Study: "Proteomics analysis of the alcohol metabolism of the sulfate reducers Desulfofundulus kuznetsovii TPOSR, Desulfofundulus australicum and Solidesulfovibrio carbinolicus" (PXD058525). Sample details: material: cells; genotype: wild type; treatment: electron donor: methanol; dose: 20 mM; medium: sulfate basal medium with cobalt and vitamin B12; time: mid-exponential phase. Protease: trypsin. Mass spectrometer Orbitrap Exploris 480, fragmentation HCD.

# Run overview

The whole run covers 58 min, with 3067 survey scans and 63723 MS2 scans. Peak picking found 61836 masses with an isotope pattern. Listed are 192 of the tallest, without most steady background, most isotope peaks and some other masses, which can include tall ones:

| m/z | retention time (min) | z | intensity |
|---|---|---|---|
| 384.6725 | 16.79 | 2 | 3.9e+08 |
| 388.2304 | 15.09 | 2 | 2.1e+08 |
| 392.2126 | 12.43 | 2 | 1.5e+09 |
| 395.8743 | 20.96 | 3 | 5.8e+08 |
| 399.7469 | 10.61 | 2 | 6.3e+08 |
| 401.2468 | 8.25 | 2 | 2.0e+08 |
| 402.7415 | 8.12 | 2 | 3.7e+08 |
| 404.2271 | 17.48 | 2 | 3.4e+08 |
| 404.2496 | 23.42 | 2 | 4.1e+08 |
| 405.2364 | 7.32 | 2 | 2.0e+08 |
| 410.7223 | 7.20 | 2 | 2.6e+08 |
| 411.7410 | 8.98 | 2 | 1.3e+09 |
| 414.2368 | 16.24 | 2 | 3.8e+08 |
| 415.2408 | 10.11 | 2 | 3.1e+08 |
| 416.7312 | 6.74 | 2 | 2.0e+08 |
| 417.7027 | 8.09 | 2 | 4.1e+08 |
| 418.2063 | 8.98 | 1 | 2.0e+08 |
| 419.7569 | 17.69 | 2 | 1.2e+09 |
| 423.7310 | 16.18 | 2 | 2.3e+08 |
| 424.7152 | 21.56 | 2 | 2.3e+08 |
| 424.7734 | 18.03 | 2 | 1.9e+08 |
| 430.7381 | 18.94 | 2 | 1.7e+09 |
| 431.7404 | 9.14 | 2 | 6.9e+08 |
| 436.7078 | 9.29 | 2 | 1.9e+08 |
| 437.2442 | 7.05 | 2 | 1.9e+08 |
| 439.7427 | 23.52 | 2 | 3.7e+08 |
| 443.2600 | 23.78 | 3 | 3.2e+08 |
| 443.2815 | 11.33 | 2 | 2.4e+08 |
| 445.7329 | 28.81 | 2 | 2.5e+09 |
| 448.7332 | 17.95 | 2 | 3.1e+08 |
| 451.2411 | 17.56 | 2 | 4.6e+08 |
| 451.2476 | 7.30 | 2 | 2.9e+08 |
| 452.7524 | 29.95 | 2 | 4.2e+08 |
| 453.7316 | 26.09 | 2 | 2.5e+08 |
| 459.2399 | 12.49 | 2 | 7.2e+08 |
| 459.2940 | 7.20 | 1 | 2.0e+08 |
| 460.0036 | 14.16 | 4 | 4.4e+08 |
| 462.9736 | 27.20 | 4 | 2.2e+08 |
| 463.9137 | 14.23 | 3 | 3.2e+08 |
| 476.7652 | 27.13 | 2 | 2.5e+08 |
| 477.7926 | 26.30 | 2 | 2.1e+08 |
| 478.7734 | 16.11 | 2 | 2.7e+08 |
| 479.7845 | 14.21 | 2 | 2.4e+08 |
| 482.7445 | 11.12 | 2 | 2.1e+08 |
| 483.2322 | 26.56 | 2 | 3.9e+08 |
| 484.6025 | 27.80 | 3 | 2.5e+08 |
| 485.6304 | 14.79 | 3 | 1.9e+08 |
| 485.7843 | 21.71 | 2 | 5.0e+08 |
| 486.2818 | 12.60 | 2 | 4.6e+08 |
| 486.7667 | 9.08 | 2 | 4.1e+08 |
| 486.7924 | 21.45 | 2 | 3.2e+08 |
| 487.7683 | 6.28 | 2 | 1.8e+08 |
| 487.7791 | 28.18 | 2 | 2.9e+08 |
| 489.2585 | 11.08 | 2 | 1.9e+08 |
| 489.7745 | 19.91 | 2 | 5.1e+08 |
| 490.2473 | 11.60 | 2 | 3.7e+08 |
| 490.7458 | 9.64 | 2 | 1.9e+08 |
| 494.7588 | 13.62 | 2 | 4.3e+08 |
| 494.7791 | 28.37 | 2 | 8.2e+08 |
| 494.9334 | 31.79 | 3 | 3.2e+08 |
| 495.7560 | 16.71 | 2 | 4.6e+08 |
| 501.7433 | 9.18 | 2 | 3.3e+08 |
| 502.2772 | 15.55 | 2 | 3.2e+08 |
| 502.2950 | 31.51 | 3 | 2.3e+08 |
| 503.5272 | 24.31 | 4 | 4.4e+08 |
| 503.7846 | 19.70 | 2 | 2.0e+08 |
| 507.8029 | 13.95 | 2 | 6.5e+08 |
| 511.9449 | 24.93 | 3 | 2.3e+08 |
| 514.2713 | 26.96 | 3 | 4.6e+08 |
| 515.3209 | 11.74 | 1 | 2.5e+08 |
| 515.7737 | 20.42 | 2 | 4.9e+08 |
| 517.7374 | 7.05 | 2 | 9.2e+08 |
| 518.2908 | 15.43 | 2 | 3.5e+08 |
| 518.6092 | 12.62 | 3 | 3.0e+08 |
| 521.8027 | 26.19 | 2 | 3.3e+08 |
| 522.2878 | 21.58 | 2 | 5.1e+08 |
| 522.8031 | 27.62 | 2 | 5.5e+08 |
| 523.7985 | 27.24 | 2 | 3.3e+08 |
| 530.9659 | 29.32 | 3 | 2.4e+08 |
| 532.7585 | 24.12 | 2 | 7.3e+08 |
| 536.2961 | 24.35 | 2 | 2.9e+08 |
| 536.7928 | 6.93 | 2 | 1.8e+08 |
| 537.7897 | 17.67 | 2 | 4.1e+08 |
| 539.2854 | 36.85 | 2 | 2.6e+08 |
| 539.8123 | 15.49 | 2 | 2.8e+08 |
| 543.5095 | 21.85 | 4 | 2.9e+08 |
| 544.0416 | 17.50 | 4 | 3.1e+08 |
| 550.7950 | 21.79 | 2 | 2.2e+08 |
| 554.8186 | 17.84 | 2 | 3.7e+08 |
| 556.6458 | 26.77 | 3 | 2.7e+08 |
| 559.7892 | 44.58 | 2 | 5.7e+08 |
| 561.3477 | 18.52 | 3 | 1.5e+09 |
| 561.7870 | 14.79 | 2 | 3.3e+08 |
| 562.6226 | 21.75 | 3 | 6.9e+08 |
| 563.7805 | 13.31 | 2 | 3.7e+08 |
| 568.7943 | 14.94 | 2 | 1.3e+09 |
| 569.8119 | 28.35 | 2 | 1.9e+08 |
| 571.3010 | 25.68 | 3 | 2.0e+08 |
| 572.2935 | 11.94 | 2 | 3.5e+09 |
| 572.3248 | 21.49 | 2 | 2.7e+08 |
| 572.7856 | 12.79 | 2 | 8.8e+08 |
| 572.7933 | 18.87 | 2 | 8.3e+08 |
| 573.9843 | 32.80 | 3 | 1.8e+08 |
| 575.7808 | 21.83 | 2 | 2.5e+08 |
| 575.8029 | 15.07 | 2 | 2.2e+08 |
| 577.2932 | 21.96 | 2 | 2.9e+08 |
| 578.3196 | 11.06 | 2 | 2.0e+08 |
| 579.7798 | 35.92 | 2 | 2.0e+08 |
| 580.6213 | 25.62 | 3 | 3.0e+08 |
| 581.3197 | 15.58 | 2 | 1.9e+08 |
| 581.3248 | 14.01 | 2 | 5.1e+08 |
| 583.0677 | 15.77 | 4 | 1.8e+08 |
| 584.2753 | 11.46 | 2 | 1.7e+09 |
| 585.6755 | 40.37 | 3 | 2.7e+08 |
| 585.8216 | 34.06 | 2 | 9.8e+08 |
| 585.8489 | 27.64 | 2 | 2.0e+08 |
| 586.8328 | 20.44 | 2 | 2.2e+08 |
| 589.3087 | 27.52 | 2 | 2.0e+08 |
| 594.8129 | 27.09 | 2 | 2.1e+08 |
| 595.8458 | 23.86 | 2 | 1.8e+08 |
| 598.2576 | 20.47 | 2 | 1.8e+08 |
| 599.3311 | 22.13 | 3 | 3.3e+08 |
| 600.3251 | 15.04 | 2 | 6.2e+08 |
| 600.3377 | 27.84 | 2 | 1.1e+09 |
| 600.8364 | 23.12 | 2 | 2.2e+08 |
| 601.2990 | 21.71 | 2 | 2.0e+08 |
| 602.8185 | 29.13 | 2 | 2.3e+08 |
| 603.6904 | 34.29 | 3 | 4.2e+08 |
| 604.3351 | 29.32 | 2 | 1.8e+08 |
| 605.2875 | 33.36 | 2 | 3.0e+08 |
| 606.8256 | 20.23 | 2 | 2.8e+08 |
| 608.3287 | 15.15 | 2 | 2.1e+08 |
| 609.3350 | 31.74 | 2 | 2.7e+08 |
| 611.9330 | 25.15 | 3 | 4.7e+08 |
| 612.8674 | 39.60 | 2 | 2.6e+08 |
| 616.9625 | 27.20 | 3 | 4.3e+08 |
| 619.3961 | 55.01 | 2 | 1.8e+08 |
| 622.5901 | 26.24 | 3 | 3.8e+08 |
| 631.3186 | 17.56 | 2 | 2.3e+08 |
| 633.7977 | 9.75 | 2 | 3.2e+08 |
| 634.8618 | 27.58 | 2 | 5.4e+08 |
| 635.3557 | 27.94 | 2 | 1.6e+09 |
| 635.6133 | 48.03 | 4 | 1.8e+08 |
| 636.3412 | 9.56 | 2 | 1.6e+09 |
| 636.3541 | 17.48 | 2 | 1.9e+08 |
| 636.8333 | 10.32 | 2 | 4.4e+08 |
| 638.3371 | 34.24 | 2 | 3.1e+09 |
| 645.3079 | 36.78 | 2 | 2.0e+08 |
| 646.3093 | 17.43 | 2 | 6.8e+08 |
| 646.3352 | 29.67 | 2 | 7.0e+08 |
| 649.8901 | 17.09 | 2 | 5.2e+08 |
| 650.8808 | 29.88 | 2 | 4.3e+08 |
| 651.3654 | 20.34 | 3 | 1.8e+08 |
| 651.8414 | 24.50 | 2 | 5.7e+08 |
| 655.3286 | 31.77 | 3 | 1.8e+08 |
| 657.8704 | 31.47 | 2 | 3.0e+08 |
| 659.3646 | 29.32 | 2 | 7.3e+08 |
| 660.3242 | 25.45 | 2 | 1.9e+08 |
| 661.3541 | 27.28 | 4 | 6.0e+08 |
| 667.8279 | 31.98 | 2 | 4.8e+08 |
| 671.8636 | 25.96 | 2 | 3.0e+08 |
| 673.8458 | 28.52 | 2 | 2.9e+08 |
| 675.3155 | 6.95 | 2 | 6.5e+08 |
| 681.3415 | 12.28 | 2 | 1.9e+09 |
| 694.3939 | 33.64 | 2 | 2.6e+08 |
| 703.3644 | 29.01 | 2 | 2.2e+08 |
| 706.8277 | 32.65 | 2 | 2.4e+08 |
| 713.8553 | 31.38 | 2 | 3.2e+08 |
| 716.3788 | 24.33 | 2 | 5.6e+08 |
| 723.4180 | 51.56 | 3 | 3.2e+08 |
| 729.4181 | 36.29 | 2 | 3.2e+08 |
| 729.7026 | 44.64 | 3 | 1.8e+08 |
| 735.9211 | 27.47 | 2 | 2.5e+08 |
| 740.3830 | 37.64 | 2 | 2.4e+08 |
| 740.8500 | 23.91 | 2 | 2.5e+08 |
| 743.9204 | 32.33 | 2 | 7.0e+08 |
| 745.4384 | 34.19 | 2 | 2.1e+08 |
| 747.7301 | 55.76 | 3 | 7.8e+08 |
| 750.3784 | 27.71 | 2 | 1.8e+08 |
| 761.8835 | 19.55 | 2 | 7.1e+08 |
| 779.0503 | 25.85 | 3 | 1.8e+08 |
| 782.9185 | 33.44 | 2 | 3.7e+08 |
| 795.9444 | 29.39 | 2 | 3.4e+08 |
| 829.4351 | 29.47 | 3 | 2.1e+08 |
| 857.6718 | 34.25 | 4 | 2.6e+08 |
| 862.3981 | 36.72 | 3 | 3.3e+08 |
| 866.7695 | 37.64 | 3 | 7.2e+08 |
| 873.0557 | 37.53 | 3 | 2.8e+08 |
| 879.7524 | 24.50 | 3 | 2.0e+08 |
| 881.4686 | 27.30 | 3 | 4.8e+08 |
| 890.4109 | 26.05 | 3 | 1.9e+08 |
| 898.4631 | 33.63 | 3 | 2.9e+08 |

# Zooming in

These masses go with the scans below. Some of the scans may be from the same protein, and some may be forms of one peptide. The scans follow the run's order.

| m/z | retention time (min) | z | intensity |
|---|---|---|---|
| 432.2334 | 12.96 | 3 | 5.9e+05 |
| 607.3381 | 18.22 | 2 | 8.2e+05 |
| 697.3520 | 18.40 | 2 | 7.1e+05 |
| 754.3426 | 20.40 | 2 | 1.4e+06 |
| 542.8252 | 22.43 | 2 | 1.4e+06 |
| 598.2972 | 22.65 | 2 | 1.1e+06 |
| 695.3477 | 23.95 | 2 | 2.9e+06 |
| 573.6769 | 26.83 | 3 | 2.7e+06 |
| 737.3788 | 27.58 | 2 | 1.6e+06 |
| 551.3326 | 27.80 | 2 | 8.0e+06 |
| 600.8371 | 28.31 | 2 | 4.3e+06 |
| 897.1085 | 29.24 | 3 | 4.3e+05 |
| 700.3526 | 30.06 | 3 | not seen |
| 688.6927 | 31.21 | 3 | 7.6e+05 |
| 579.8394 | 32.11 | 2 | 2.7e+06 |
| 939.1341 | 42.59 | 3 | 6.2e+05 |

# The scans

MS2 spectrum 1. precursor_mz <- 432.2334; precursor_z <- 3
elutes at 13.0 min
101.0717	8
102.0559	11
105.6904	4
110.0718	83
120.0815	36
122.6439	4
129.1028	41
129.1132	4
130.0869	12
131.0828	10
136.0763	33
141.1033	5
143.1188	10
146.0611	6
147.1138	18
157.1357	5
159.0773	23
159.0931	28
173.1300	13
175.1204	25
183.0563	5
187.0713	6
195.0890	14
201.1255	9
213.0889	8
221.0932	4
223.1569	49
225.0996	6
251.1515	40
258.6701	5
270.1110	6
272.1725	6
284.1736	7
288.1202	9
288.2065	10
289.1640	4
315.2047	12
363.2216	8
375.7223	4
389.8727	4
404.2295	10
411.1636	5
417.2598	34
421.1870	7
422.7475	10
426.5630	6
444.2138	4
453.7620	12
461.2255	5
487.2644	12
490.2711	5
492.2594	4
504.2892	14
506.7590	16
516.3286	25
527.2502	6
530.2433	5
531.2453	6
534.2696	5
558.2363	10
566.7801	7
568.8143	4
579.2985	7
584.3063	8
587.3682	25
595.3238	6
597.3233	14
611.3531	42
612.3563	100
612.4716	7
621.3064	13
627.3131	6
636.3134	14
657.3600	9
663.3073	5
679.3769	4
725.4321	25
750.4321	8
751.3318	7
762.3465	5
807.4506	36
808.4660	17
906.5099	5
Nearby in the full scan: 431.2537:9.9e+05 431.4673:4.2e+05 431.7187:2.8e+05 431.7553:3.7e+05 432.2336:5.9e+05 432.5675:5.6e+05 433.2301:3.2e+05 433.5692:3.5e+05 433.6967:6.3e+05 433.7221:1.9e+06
Best hit: TGETVGYAVGGRK
Probability correct: 99%
Runners-up: none close
Source protein: Peptidase C14 caspase domain-containing protein (C3Y92_11990, A0A4V0YQY3, Solidesulfovibrio carbinolicus)
Ions assigned:
102.0559,imm. E
129.1028,y1-H2O
129.1132,imm. R
130.0869,y1-NH3
131.0828,a2
136.0763,imm. Y
147.1138,y1
159.0773,b2
258.6701,y5++
270.1110,b3-H2O
288.1202,b3
375.7223,y7++
404.2295,y8++
417.2598,y4
426.5630,parent-NH3+++
453.7620,y9++
504.2892,y10++
516.3286,y5
527.2502,b6-H2O
568.8143,y11++
587.3682,y6
597.3233,y12++
750.4321,y7
807.4506,y8
906.5099,y9
Looks chimeric with: HSEGFWGHKPGSTPAK (4+, m/z 431.47): b2 225.0996, y3 315.2047, b4 411.1636, b5 558.2363, y7 657.3600

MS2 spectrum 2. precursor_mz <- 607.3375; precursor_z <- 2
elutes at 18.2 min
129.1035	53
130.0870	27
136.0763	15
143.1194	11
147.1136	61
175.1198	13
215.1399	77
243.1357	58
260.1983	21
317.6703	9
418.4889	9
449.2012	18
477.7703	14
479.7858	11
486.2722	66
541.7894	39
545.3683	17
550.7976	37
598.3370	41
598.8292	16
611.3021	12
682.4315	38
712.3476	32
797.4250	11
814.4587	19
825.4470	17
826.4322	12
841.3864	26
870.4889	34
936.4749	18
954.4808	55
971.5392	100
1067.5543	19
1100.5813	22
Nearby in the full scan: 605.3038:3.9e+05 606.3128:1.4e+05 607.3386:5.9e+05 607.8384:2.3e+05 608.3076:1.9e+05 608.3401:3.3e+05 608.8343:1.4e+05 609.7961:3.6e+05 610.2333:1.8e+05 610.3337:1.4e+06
Best hit: IETGMHTALIK
Probability correct: 99%
Runners-up: none close
Source protein: Peptidase C14 caspase domain-containing protein (C3Y92_11990, A0A4V0YQY3, Solidesulfovibrio carbinolicus)
Ions assigned:
129.1035,y1-H2O
130.0870,y1-NH3
147.1136,y1
215.1399,a2
243.1357,b2
260.1983,y2
486.2722,y9++
541.7894,y10-H2O++
545.3683,y5
550.7976,y10++
598.3370,parent-H2O++
598.8292,parent-NH3++
682.4315,y6
841.3864,b8
870.4889,y8
936.4749,b9-H2O
954.4808,b9
971.5392,y9
1067.5543,b10
1100.5813,y10

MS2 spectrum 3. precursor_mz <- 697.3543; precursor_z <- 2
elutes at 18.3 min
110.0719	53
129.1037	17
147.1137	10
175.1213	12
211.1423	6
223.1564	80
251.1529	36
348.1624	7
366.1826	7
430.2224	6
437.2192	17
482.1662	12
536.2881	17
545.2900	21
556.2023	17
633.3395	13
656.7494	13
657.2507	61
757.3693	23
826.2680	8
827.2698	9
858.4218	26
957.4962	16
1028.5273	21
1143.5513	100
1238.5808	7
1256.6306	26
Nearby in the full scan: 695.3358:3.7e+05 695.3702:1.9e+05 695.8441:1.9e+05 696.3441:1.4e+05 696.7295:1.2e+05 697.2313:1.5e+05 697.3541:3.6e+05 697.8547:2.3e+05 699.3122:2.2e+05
Best hit: HIDAVTPDMAAPR
Probability correct: 99%
Runners-up: none close
Source protein: Peptidase C14 caspase domain-containing protein (C3Y92_11990, A0A4V0YQY3, Solidesulfovibrio carbinolicus)
Ions assigned:
110.0719,imm. H
175.1213,y1
223.1564,a2
251.1529,b2
348.1624,b3-H2O
366.1826,b3
437.2192,b4
536.2881,b5
545.2900,y5
757.3693,y7
858.4218,y8
957.4962,y9
1028.5273,y10
1143.5513,y11
1256.6306,y12

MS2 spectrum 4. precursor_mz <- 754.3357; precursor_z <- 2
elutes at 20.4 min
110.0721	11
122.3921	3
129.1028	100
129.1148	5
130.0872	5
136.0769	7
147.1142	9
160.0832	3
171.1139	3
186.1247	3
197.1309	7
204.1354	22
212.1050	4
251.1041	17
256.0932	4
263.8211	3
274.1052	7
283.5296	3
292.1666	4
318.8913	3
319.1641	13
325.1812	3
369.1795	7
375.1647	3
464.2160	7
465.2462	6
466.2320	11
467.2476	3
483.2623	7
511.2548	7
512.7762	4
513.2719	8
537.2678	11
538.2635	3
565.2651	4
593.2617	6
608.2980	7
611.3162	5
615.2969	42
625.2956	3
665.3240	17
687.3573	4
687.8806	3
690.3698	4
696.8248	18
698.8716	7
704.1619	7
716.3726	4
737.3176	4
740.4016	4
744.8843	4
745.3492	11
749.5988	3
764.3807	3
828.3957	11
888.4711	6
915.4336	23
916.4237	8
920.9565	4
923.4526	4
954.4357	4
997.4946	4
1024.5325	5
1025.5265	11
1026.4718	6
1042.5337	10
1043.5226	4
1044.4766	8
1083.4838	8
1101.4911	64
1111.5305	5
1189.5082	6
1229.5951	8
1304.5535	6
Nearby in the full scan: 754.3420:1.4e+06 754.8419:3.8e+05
Best hit: DYKGESYGAAFDGK
Probability correct: 90%
Runners-up: none close
Source protein: Peptidase C14 caspase domain-containing protein (C3Y92_11990, A0A4V0YQY3, Solidesulfovibrio carbinolicus)
Ions assigned:
129.1028,y1-H2O
130.0872,y1-NH3
136.0769,imm. Y
147.1142,y1
186.1247,y2-H2O
204.1354,y2
251.1041,a2
256.0932,int(GES-H2O)
274.1052,int(GES)
292.1666,int(YK)
319.1641,y3
464.2160,b4
466.2320,y4
537.2678,y5
565.2651,a5
593.2617,b5
608.2980,y6
615.2969,y12++
665.3240,y7
696.8248,y13++
745.3492,parent-H2O++
828.3957,y8
915.4336,y9
1026.4718,y10-H2O
1044.4766,y10
1083.4838,y11-H2O
1101.4911,y11
1189.5082,b11
1229.5951,y12
1304.5535,b12

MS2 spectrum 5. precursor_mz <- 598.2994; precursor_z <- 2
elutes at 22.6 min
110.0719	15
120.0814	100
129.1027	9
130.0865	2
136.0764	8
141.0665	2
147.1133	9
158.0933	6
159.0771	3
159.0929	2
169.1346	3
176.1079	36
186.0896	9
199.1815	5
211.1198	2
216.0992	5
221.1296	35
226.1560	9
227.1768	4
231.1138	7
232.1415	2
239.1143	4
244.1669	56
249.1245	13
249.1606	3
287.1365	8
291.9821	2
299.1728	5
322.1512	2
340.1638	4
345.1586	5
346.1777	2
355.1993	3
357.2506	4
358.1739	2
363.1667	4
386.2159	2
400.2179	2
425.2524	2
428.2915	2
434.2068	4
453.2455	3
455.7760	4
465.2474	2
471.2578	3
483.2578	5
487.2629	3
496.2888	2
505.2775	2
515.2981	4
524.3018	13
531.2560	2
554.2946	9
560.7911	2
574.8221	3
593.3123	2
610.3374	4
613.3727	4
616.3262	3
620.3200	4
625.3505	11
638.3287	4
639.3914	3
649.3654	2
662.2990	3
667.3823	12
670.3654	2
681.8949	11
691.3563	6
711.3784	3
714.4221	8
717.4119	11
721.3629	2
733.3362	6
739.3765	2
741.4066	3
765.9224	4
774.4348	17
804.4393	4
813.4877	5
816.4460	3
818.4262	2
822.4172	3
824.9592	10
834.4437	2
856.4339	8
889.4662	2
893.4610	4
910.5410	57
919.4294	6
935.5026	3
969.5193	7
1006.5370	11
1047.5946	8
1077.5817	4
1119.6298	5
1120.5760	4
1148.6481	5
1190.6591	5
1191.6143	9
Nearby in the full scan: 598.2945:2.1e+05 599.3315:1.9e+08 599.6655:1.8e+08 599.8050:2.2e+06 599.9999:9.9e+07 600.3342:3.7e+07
Best hit: LYSVAMSPDGR
Probability correct: 90%
Runners-up: none close
Source protein: Peptidase C14 caspase domain-containing protein (C3Y92_11990, A0A4V0YQY3, Solidesulfovibrio carbinolicus)
Ions assigned:
136.0764,imm. Y
158.0933,y1-NH3
232.1415,y2
249.1606,a2
346.1777,b3-H2O
531.2560,y5
662.2990,y6
733.3362,y7
919.4294,y9

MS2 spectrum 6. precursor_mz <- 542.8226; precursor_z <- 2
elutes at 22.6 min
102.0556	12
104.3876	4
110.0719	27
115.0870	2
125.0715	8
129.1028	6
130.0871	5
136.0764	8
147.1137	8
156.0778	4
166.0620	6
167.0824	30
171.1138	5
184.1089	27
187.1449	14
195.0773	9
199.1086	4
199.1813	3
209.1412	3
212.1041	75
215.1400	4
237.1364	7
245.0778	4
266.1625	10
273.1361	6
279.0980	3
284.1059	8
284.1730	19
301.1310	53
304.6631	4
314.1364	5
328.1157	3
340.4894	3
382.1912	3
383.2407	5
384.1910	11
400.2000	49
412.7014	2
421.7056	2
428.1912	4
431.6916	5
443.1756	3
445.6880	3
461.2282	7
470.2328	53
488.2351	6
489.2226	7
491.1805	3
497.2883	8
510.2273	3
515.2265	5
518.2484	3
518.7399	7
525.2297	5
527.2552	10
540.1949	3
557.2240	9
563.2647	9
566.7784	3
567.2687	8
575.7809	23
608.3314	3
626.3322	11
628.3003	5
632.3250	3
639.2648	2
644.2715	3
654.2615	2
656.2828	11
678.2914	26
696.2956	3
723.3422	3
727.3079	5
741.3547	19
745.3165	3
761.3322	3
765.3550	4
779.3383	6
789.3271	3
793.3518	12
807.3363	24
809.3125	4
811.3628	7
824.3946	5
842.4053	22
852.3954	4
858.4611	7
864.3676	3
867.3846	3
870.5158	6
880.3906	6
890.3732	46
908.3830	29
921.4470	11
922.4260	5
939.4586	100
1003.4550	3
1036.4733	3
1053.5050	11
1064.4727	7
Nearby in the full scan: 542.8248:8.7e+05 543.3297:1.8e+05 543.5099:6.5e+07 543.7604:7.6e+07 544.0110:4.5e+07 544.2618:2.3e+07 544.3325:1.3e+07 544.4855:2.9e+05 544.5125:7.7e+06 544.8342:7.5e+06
Best hit: no peptide assigned
Some peaks fit a peptide that may have been co-isolated: YHVYDETIPNPTDENVHK (4+, m/z 543.51): y1 147.1137, y2 284.1730, b2 301.1310, y3 383.2407, b3 400.2000, b4 563.2647, b5 678.2914, y6 741.3547, b6 807.3363, y7 842.4053, b7 908.3830, y8 939.4586

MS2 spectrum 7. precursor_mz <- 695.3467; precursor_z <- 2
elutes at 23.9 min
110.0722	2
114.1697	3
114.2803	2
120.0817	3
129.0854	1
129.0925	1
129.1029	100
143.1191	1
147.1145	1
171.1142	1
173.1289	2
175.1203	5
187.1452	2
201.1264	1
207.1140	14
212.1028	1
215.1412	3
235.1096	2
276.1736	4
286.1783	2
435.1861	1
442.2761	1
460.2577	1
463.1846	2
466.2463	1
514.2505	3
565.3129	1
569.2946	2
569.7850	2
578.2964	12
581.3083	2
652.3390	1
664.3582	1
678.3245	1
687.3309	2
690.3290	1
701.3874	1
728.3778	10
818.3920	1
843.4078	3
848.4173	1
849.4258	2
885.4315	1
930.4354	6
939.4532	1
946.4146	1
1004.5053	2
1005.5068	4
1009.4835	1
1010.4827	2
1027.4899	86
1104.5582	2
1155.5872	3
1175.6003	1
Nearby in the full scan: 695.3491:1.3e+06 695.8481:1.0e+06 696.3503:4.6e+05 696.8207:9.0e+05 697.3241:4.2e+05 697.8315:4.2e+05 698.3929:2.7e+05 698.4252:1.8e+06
Best hit: SFKPSDYVQYR
Probability correct: 99%
Runners-up: none close
Source protein: Peptidase C14 caspase domain-containing protein (C3Y92_11990, A0A4V0YQY3, Solidesulfovibrio carbinolicus)
Ions assigned:
120.0817,imm. F
175.1203,y1
207.1140,a2
235.1096,b2
276.1736,int(FK)
460.2577,b4
463.1846,int(PSDY)
466.2463,y3
514.2505,y8++
565.3129,y4
569.2946,y9-H2O++
569.7850,y9-NH3++
578.2964,y9++
728.3778,y5
843.4078,y6
930.4354,y7
1009.4835,y8-H2O
1027.4899,y8
1155.5872,y9

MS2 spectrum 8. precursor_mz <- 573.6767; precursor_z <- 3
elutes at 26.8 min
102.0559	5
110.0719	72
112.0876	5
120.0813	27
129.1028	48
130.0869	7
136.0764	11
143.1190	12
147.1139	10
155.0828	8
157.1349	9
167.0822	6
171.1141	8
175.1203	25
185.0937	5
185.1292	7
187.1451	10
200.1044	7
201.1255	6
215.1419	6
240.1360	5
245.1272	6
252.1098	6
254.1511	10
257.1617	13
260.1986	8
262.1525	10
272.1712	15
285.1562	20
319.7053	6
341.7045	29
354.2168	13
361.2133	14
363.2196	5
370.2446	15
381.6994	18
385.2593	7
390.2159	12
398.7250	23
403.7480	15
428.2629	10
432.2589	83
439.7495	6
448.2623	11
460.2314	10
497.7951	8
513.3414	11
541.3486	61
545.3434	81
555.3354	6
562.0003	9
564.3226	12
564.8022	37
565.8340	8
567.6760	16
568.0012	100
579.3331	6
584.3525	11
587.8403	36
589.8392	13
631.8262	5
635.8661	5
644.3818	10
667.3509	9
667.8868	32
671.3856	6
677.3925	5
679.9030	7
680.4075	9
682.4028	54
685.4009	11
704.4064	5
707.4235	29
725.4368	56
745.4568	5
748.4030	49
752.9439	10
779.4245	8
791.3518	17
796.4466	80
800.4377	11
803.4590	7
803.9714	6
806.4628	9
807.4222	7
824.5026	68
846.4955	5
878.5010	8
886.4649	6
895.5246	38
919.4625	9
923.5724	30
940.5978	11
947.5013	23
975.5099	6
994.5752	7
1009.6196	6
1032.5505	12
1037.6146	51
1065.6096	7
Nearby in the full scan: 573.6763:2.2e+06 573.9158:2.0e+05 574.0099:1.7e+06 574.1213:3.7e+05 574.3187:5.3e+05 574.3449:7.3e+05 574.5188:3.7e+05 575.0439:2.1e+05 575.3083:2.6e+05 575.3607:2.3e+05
Best hit: RLTGLPSVVNHLAVSR
Probability correct: 99%
Runners-up: none close
Source protein: Peptidase C14 caspase domain-containing protein (C3Y92_11990, A0A4V0YQY3, Solidesulfovibrio carbinolicus)
Ions assigned:
110.0719,imm. H
112.0876,imm. R-NH3
143.1190,int(GL-CO)
157.1349,int(LA-CO)
167.0822,int(PS-H2O)
171.1141,int(GL)
175.1203,y1
185.0937,int(PS)
185.1292,int(LA)
187.1451,int(LT-CO)
215.1419,int(LT)
245.1272,y2-NH3
252.1098,int(NH)
262.1525,y2
319.7053,b6++
341.7045,y6++
354.2168,b3-NH3
363.2196,b7++
390.2159,y7-NH3++
398.7250,y7++
403.7480,b8-H2O++
428.2629,b4
432.2589,y4
439.7495,y8-NH3++
448.2623,y8++
497.7951,y9++
541.3486,b5
545.3434,y5
567.6760,parent-H2O+++
568.0012,parent-NH3+++
579.3331,b11-NH3++
587.8403,b11++
589.8392,y11++
635.8661,b12-NH3++
644.3818,b12++
671.3856,b13-NH3++
679.9030,b13++
680.4075,b13++ 13C
682.4028,y6
707.4235,b7-H2O
725.4368,b7
779.4245,y7-NH3
796.4466,y7
824.5026,b8
895.5246,y8
923.5724,b9
994.5752,y9
1009.6196,a10
1037.6146,b10

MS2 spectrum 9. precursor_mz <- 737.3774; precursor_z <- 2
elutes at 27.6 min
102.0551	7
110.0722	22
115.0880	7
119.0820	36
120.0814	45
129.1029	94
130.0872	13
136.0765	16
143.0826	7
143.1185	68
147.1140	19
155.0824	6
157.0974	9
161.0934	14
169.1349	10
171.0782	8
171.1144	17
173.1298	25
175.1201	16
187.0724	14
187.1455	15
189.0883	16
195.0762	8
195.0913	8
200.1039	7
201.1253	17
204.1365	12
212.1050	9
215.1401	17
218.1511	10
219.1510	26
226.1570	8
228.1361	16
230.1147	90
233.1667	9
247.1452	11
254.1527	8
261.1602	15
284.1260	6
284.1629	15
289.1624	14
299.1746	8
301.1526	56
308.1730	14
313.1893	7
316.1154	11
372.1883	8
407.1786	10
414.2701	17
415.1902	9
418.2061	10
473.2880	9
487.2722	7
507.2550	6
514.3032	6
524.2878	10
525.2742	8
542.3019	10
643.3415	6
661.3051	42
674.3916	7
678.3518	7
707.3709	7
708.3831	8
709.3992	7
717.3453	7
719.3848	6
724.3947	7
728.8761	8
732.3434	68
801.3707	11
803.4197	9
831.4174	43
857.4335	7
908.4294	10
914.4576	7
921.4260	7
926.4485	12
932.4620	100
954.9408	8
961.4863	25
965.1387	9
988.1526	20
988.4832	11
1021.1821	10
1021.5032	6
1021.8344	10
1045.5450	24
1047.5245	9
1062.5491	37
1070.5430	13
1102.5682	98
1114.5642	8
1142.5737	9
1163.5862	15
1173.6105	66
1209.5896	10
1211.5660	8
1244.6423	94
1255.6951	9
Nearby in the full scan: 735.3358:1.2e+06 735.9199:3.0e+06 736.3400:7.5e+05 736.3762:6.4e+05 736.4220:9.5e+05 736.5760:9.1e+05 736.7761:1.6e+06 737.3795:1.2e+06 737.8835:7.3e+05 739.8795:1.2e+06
Best hit: TQAAGLTVAGWEGGR
Probability correct: 99%
Runners-up: none close
Source protein: Peptidase C14 caspase domain-containing protein (C3Y92_11990, A0A4V0YQY3, Solidesulfovibrio carbinolicus)
Ions assigned:
102.0551,imm. E
115.0880,int(AA-CO)
143.0826,int(AA)
143.1185,int(GL-CO)
171.1144,int(GL)
173.1298,int(TV-CO)
175.1201,y1
187.0724,int(EG)
187.1455,int(LT-CO)
200.1039,int(QA)
201.1253,int(TV)
212.1050,b2-H2O
215.1401,int(LT)
228.1361,int(VAG)
230.1147,b2
284.1260,b3-NH3
289.1624,y3
301.1526,b3
313.1893,int(AAGL)
372.1883,b4
418.2061,y4
514.3032,a6
524.2878,b6-H2O
525.2742,b6-NH3
542.3019,b6
643.3415,b7
661.3051,y6
678.3518,y14-NH3++
724.3947,b8-H2O
728.8761,parent-NH3++
732.3434,y7
831.4174,y8
914.4576,y9-H2O
932.4620,y9
1045.5450,y10
1102.5682,y11
1173.6105,y12
1244.6423,y13

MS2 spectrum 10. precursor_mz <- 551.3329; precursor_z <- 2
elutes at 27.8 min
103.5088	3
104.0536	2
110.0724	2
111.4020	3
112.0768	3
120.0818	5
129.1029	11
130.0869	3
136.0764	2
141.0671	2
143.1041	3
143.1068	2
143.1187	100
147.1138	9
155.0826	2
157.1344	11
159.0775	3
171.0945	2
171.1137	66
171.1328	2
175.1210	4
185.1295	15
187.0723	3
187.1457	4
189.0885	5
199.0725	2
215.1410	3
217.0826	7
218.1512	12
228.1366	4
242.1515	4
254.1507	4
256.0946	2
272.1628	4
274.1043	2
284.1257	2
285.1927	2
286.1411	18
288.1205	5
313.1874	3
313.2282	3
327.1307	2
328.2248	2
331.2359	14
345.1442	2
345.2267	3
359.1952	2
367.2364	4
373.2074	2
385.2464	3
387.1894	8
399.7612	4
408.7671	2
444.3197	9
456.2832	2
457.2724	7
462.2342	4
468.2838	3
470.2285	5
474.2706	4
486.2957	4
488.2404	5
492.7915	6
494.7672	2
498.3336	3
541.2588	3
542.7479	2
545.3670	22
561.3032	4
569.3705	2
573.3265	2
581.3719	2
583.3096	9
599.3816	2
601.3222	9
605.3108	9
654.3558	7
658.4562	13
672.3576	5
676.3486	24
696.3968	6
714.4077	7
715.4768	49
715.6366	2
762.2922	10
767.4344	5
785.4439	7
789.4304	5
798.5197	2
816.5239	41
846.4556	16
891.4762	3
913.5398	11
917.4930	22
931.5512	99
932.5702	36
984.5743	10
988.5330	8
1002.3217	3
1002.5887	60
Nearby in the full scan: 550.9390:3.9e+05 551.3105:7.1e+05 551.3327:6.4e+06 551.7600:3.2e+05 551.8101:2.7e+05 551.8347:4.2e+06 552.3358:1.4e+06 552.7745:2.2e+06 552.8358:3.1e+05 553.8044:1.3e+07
Best hit: VADTGLTLLAK
Probability correct: 99%
Runners-up: none close
Source protein: Peptidase C14 caspase domain-containing protein (C3Y92_11990, A0A4V0YQY3, Solidesulfovibrio carbinolicus)
Ions assigned:
129.1029,y1-H2O
130.0869,y1-NH3
141.0671,int(TG-H2O)
143.1187,a2
147.1138,y1
157.1344,int(LA-CO)
159.0775,int(TG)
171.1137,b2
185.1295,int(LA)
187.0723,int(AD)
187.1457,int(LT-CO)
189.0885,int(DT-CO)
199.0725,int(DT-H2O)
215.1410,int(LT)
217.0826,int(DT)
218.1512,y2
254.1507,int(TGL-H2O)
256.0946,int(DTG-H2O)
272.1628,int(TGL)
274.1043,int(DTG)
286.1411,b3
288.1205,int(ADT)
328.2248,int(LTL)
331.2359,y3
345.1442,int(ADTG)
359.1952,a4
373.2074,int(TGLT)
385.2464,int(GLTL)
387.1894,b4
399.7612,y8-H2O++
408.7671,y8++
444.3197,y4
457.2724,y9-H2O++
492.7915,y10-H2O++
545.3670,y5
658.4562,y6
715.4768,y7
798.5197,y8-H2O
816.5239,y8
913.5398,y9-H2O
931.5512,y9
984.5743,y10-H2O
1002.5887,y10

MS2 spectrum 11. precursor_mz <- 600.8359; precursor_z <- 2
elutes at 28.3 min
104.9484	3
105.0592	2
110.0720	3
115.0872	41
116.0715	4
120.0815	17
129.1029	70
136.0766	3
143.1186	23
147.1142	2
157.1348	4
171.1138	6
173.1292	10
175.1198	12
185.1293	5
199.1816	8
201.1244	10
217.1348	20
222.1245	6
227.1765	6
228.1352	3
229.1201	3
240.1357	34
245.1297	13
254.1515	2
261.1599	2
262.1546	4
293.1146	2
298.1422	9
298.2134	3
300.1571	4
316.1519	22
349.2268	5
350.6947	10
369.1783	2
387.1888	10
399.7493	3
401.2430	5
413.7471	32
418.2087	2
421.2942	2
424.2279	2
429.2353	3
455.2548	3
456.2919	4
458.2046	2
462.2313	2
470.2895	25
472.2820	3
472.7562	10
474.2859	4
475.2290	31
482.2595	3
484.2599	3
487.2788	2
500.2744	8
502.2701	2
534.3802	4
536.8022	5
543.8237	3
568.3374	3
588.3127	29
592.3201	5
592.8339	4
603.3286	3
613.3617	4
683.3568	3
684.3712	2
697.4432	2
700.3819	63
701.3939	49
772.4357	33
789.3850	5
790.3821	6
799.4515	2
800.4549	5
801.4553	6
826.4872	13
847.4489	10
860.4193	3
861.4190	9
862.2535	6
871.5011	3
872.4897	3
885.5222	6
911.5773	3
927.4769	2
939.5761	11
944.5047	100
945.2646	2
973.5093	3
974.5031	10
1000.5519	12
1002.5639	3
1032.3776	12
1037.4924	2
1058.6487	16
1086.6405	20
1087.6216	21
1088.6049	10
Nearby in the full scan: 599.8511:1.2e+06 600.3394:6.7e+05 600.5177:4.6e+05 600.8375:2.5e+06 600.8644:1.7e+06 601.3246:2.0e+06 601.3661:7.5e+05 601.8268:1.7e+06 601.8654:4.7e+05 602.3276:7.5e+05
Best hit: LSDLALIGQDR
Probability correct: 99%
Runners-up: none close
Source protein: Peptidase C14 caspase domain-containing protein (C3Y92_11990, A0A4V0YQY3, Solidesulfovibrio carbinolicus)
Ions assigned:
173.1292,a2
175.1198,y1
201.1244,b2
298.1422,b3-H2O
298.2134,int(LAL)
300.1571,int(DLA)
316.1519,b3
387.1888,int(SDLA)
401.2430,a4
418.2087,y3
429.2353,b4
458.2046,y4-NH3
472.2820,a5
475.2290,y4
482.2595,b5-H2O
500.2744,b5
588.3127,y5
592.3201,parent-NH3++
613.3617,b6
684.3712,y6-NH3
701.3939,y6
772.4357,y7
885.5222,y8
1000.5519,y9

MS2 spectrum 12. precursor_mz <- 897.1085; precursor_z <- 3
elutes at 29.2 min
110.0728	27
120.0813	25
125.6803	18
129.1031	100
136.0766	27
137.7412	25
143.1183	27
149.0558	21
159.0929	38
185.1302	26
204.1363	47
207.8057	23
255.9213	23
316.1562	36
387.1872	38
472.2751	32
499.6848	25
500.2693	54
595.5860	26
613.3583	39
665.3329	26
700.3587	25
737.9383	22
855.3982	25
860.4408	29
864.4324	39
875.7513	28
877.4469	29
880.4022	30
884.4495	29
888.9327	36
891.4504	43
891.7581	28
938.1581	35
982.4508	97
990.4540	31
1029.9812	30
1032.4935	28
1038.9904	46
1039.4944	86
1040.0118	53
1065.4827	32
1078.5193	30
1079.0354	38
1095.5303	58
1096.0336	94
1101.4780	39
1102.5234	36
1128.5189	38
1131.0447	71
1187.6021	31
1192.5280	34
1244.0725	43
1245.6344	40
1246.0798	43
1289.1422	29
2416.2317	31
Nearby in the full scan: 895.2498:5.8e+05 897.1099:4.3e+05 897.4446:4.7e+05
Compared with scan 4, the neutral mass is about 1181.65 Da heavier. Recurring here: that scan's y2, y7 and y11.
Best hit: LSDLALIGQDRDYKGESYGAAFDGK
Probability correct: 90%
Runners-up: none close
Source protein: Peptidase C14 caspase domain-containing protein (C3Y92_11990, A0A4V0YQY3, Solidesulfovibrio carbinolicus)
Ions assigned:
120.0813,imm. F
129.1031,y1-H2O
136.0766,imm. Y
204.1363,y2
316.1562,b3
387.1872,int(SDLA)
500.2693,b5
613.3583,b6
665.3329,y7
891.4504,parent-NH3+++
982.4508,y18++
1029.9812,y19-H2O++
1032.4935,b19-H2O++
1038.9904,y19++
1039.4944,y19++ 13C
1095.5303,y20++
1096.0336,y20++ 13C
1101.4780,y11
1131.0447,y21++
1187.6021,y22++

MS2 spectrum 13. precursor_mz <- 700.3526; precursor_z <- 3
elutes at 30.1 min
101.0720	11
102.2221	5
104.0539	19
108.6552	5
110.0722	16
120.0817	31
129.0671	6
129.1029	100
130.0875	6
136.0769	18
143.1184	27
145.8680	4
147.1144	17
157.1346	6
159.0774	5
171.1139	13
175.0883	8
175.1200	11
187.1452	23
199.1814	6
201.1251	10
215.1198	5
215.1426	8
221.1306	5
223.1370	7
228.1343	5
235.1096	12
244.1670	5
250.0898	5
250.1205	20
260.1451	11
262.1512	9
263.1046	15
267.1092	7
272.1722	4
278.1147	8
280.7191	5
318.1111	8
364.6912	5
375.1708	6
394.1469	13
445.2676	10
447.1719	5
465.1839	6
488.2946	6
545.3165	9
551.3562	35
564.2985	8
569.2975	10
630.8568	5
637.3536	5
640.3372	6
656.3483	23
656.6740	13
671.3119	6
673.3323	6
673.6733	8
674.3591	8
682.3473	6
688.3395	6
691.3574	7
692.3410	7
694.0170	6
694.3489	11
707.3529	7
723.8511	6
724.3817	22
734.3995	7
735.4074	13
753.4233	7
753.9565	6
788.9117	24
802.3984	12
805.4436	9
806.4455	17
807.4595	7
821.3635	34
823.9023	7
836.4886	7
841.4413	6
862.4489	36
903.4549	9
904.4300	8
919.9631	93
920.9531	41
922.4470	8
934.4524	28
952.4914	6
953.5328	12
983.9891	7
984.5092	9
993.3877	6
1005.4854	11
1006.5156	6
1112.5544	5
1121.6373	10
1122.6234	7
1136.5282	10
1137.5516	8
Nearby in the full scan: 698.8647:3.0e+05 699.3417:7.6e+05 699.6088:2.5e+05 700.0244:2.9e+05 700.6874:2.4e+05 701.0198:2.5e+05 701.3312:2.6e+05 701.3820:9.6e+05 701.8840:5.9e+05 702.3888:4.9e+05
Best hit: MKDFETSFSLAIAPDNRR via the M+1 peak
Probability correct: 90%
Runners-up: none close
Source protein: Peptidase C14 caspase domain-containing protein (C3Y92_11990, A0A4V0YQY3, Solidesulfovibrio carbinolicus)
Ions assigned:
104.0539,imm. M
120.0817,imm. F
175.1200,y1
223.1370,y3++
260.1451,b2
364.6912,y6++
375.1708,b3
445.2676,y3
694.0170,parent-H2O+++
694.3489,parent-NH3+++
724.3817,y13++
788.9117,y14++
821.3635,b7-H2O
862.4489,y15++
919.9631,y16++

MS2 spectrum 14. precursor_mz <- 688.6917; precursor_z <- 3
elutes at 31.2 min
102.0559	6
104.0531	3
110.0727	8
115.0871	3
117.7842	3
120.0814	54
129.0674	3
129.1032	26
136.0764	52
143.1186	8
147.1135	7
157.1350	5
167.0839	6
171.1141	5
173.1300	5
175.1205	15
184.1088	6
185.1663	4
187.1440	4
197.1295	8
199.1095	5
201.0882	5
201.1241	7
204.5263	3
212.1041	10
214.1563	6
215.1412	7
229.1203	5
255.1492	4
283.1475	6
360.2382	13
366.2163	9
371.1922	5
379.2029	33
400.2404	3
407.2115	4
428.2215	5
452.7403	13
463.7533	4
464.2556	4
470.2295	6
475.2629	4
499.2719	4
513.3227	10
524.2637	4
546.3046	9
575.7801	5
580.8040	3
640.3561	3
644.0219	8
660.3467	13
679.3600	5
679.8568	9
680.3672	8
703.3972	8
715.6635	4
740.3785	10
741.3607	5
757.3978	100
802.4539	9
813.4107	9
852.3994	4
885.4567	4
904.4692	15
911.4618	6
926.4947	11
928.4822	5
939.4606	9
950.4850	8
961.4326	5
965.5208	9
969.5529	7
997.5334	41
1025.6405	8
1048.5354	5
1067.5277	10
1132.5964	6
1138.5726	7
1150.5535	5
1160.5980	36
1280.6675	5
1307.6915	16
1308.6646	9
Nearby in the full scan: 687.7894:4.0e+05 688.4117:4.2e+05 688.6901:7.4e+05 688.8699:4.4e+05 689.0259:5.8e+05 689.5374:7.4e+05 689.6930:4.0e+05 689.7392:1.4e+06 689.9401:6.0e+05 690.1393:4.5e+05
Best hit: LEDGRELLAYFPNADGKR
Probability correct: 99%
Runners-up: none close
Source protein: Peptidase C14 caspase domain-containing protein (C3Y92_11990, A0A4V0YQY3, Solidesulfovibrio carbinolicus)
Ions assigned:
102.0559,imm. E
120.0814,imm. F
136.0764,imm. Y
175.1205,y1
184.1088,int(PN-CO)
212.1041,int(PN)
215.1412,a2
360.2382,y3
379.2029,y7++
407.2115,b7++
452.7403,y8++
463.7533,b8++
464.2556,b8++ 13C
475.2629,y4
499.2719,b9++
546.3046,y5
580.8040,b10++
660.3467,y6
740.3785,y7-NH3
757.3978,y7
813.4107,b7
904.4692,y8
911.4618,y16++
926.4947,b8
997.5334,b9
1067.5277,y9
1138.5726,y10
1160.5980,b10

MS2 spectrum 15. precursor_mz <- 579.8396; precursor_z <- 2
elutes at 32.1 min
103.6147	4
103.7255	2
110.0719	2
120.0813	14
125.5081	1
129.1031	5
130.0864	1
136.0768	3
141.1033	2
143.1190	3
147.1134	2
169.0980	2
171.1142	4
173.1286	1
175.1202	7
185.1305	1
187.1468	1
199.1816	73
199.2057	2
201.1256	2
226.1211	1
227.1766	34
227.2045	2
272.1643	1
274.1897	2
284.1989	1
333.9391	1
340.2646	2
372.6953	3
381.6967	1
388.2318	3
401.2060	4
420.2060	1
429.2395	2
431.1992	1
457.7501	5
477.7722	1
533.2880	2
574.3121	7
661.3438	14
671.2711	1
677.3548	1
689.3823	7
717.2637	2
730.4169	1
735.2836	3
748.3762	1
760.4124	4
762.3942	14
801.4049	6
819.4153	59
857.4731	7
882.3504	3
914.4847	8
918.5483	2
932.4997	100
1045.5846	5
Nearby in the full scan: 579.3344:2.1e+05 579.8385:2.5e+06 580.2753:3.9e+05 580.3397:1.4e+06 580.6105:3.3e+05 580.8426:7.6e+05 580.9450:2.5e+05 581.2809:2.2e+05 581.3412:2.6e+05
Best hit: LILGTSWNVR
Probability correct: 99%
Runners-up: none close
Source protein: Peptidase C14 caspase domain-containing protein (C3Y92_11990, A0A4V0YQY3, Solidesulfovibrio carbinolicus)
Ions assigned:
143.1190,int(LG-CO)
171.1142,int(LG)
175.1202,y1
199.1816,a2
227.1766,b2
272.1643,int(LGT)
274.1897,y2
284.1989,int(ILG)
340.2646,b3
372.6953,y6-H2O++
381.6967,y6++
388.2318,y3
401.2060,y7-H2O++
457.7501,y8-H2O++
574.3121,y4
661.3438,y5
762.3942,y6
801.4049,y7-H2O
819.4153,y7
914.4847,y8-H2O
932.4997,y8
1045.5846,y9
Looks chimeric with: HM[Oxidation]ESSFFPAGVIMNR (3+, m/z 580.28): y3 420.2060, y4 533.2880, y6 689.3823, b6 735.2836, y7 760.4124, y8 857.4731, b7 882.3504

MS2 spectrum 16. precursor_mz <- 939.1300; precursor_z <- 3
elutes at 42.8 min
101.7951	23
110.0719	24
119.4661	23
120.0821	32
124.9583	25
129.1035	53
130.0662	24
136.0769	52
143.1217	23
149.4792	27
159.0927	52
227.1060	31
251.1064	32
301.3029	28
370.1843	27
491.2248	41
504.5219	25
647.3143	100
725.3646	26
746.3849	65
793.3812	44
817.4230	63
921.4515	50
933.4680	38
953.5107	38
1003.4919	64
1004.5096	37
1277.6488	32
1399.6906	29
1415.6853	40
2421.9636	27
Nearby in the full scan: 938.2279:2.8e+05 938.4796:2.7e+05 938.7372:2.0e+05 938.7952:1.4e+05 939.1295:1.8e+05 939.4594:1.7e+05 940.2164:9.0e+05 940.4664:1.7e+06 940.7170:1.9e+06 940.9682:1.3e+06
Best hit: AYGADGAPLWQTPAPDTVWAVGVSGDGR via the M+1 peak
Probability correct: 60%
Runners-up: none close
Source protein: Peptidase C14 caspase domain-containing protein (C3Y92_11990, A0A4V0YQY3, Solidesulfovibrio carbinolicus), if the peptide is right
Ions assigned:
136.0769,imm. Y
159.0927,imm. W
491.2248,y5
647.3143,y7
746.3849,y8
817.4230,y9
1003.4919,y10
1399.6906,b14
1415.6853,y14

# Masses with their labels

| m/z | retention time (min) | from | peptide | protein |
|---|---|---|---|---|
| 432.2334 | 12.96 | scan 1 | TGETVGYAVGGRK | Peptidase C14 caspase domain-containing protein (A0A4V0YQY3) |
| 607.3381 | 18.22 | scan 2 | IETGMHTALIK | Peptidase C14 caspase domain-containing protein (A0A4V0YQY3) |
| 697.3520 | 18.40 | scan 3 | HIDAVTPDMAAPR | Peptidase C14 caspase domain-containing protein (A0A4V0YQY3) |
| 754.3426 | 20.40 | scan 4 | DYKGESYGAAFDGK | Peptidase C14 caspase domain-containing protein (A0A4V0YQY3) |
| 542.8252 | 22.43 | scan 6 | unknown | - |
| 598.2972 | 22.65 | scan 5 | LYSVAMSPDGR | Peptidase C14 caspase domain-containing protein (A0A4V0YQY3) |
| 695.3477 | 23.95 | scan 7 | SFKPSDYVQYR | Peptidase C14 caspase domain-containing protein (A0A4V0YQY3) |
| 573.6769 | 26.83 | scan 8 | RLTGLPSVVNHLAVSR | Peptidase C14 caspase domain-containing protein (A0A4V0YQY3) |
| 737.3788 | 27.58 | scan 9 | TQAAGLTVAGWEGGR | Peptidase C14 caspase domain-containing protein (A0A4V0YQY3) |
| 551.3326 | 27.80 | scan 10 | VADTGLTLLAK | Peptidase C14 caspase domain-containing protein (A0A4V0YQY3) |
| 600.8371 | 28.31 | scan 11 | LSDLALIGQDR | Peptidase C14 caspase domain-containing protein (A0A4V0YQY3) |
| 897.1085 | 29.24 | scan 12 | LSDLALIGQDRDYKGESYGAAFDGK | Peptidase C14 caspase domain-containing protein (A0A4V0YQY3) |
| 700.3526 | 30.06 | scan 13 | MKDFETSFSLAIAPDNRR via the M+1 peak | Peptidase C14 caspase domain-containing protein (A0A4V0YQY3) |
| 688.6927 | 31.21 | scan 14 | LEDGRELLAYFPNADGKR | Peptidase C14 caspase domain-containing protein (A0A4V0YQY3) |
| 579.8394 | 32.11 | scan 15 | LILGTSWNVR | Peptidase C14 caspase domain-containing protein (A0A4V0YQY3) |
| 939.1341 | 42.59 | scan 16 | AYGADGAPLWQTPAPDTVWAVGVSGDGR via the M+1 peak (uncertain) | Peptidase C14 caspase domain-containing protein (A0A4V0YQY3), if the peptide is right |

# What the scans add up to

- Scans 1, 2, 3, 4, 5, 7, 8, 9, 10, 11, 12, 13, 14 and 15: 14 peptides of Peptidase C14 caspase domain-containing protein (C3Y92_11990, A0A4V0YQY3, Solidesulfovibrio carbinolicus). These scans cover residues 33-43, 89-99, 130-145, 164-188, 205-215, 297-307, 368-380, 394-421, 432-459 and 503-520 of its 955 residues. Scan 16 may belong here too.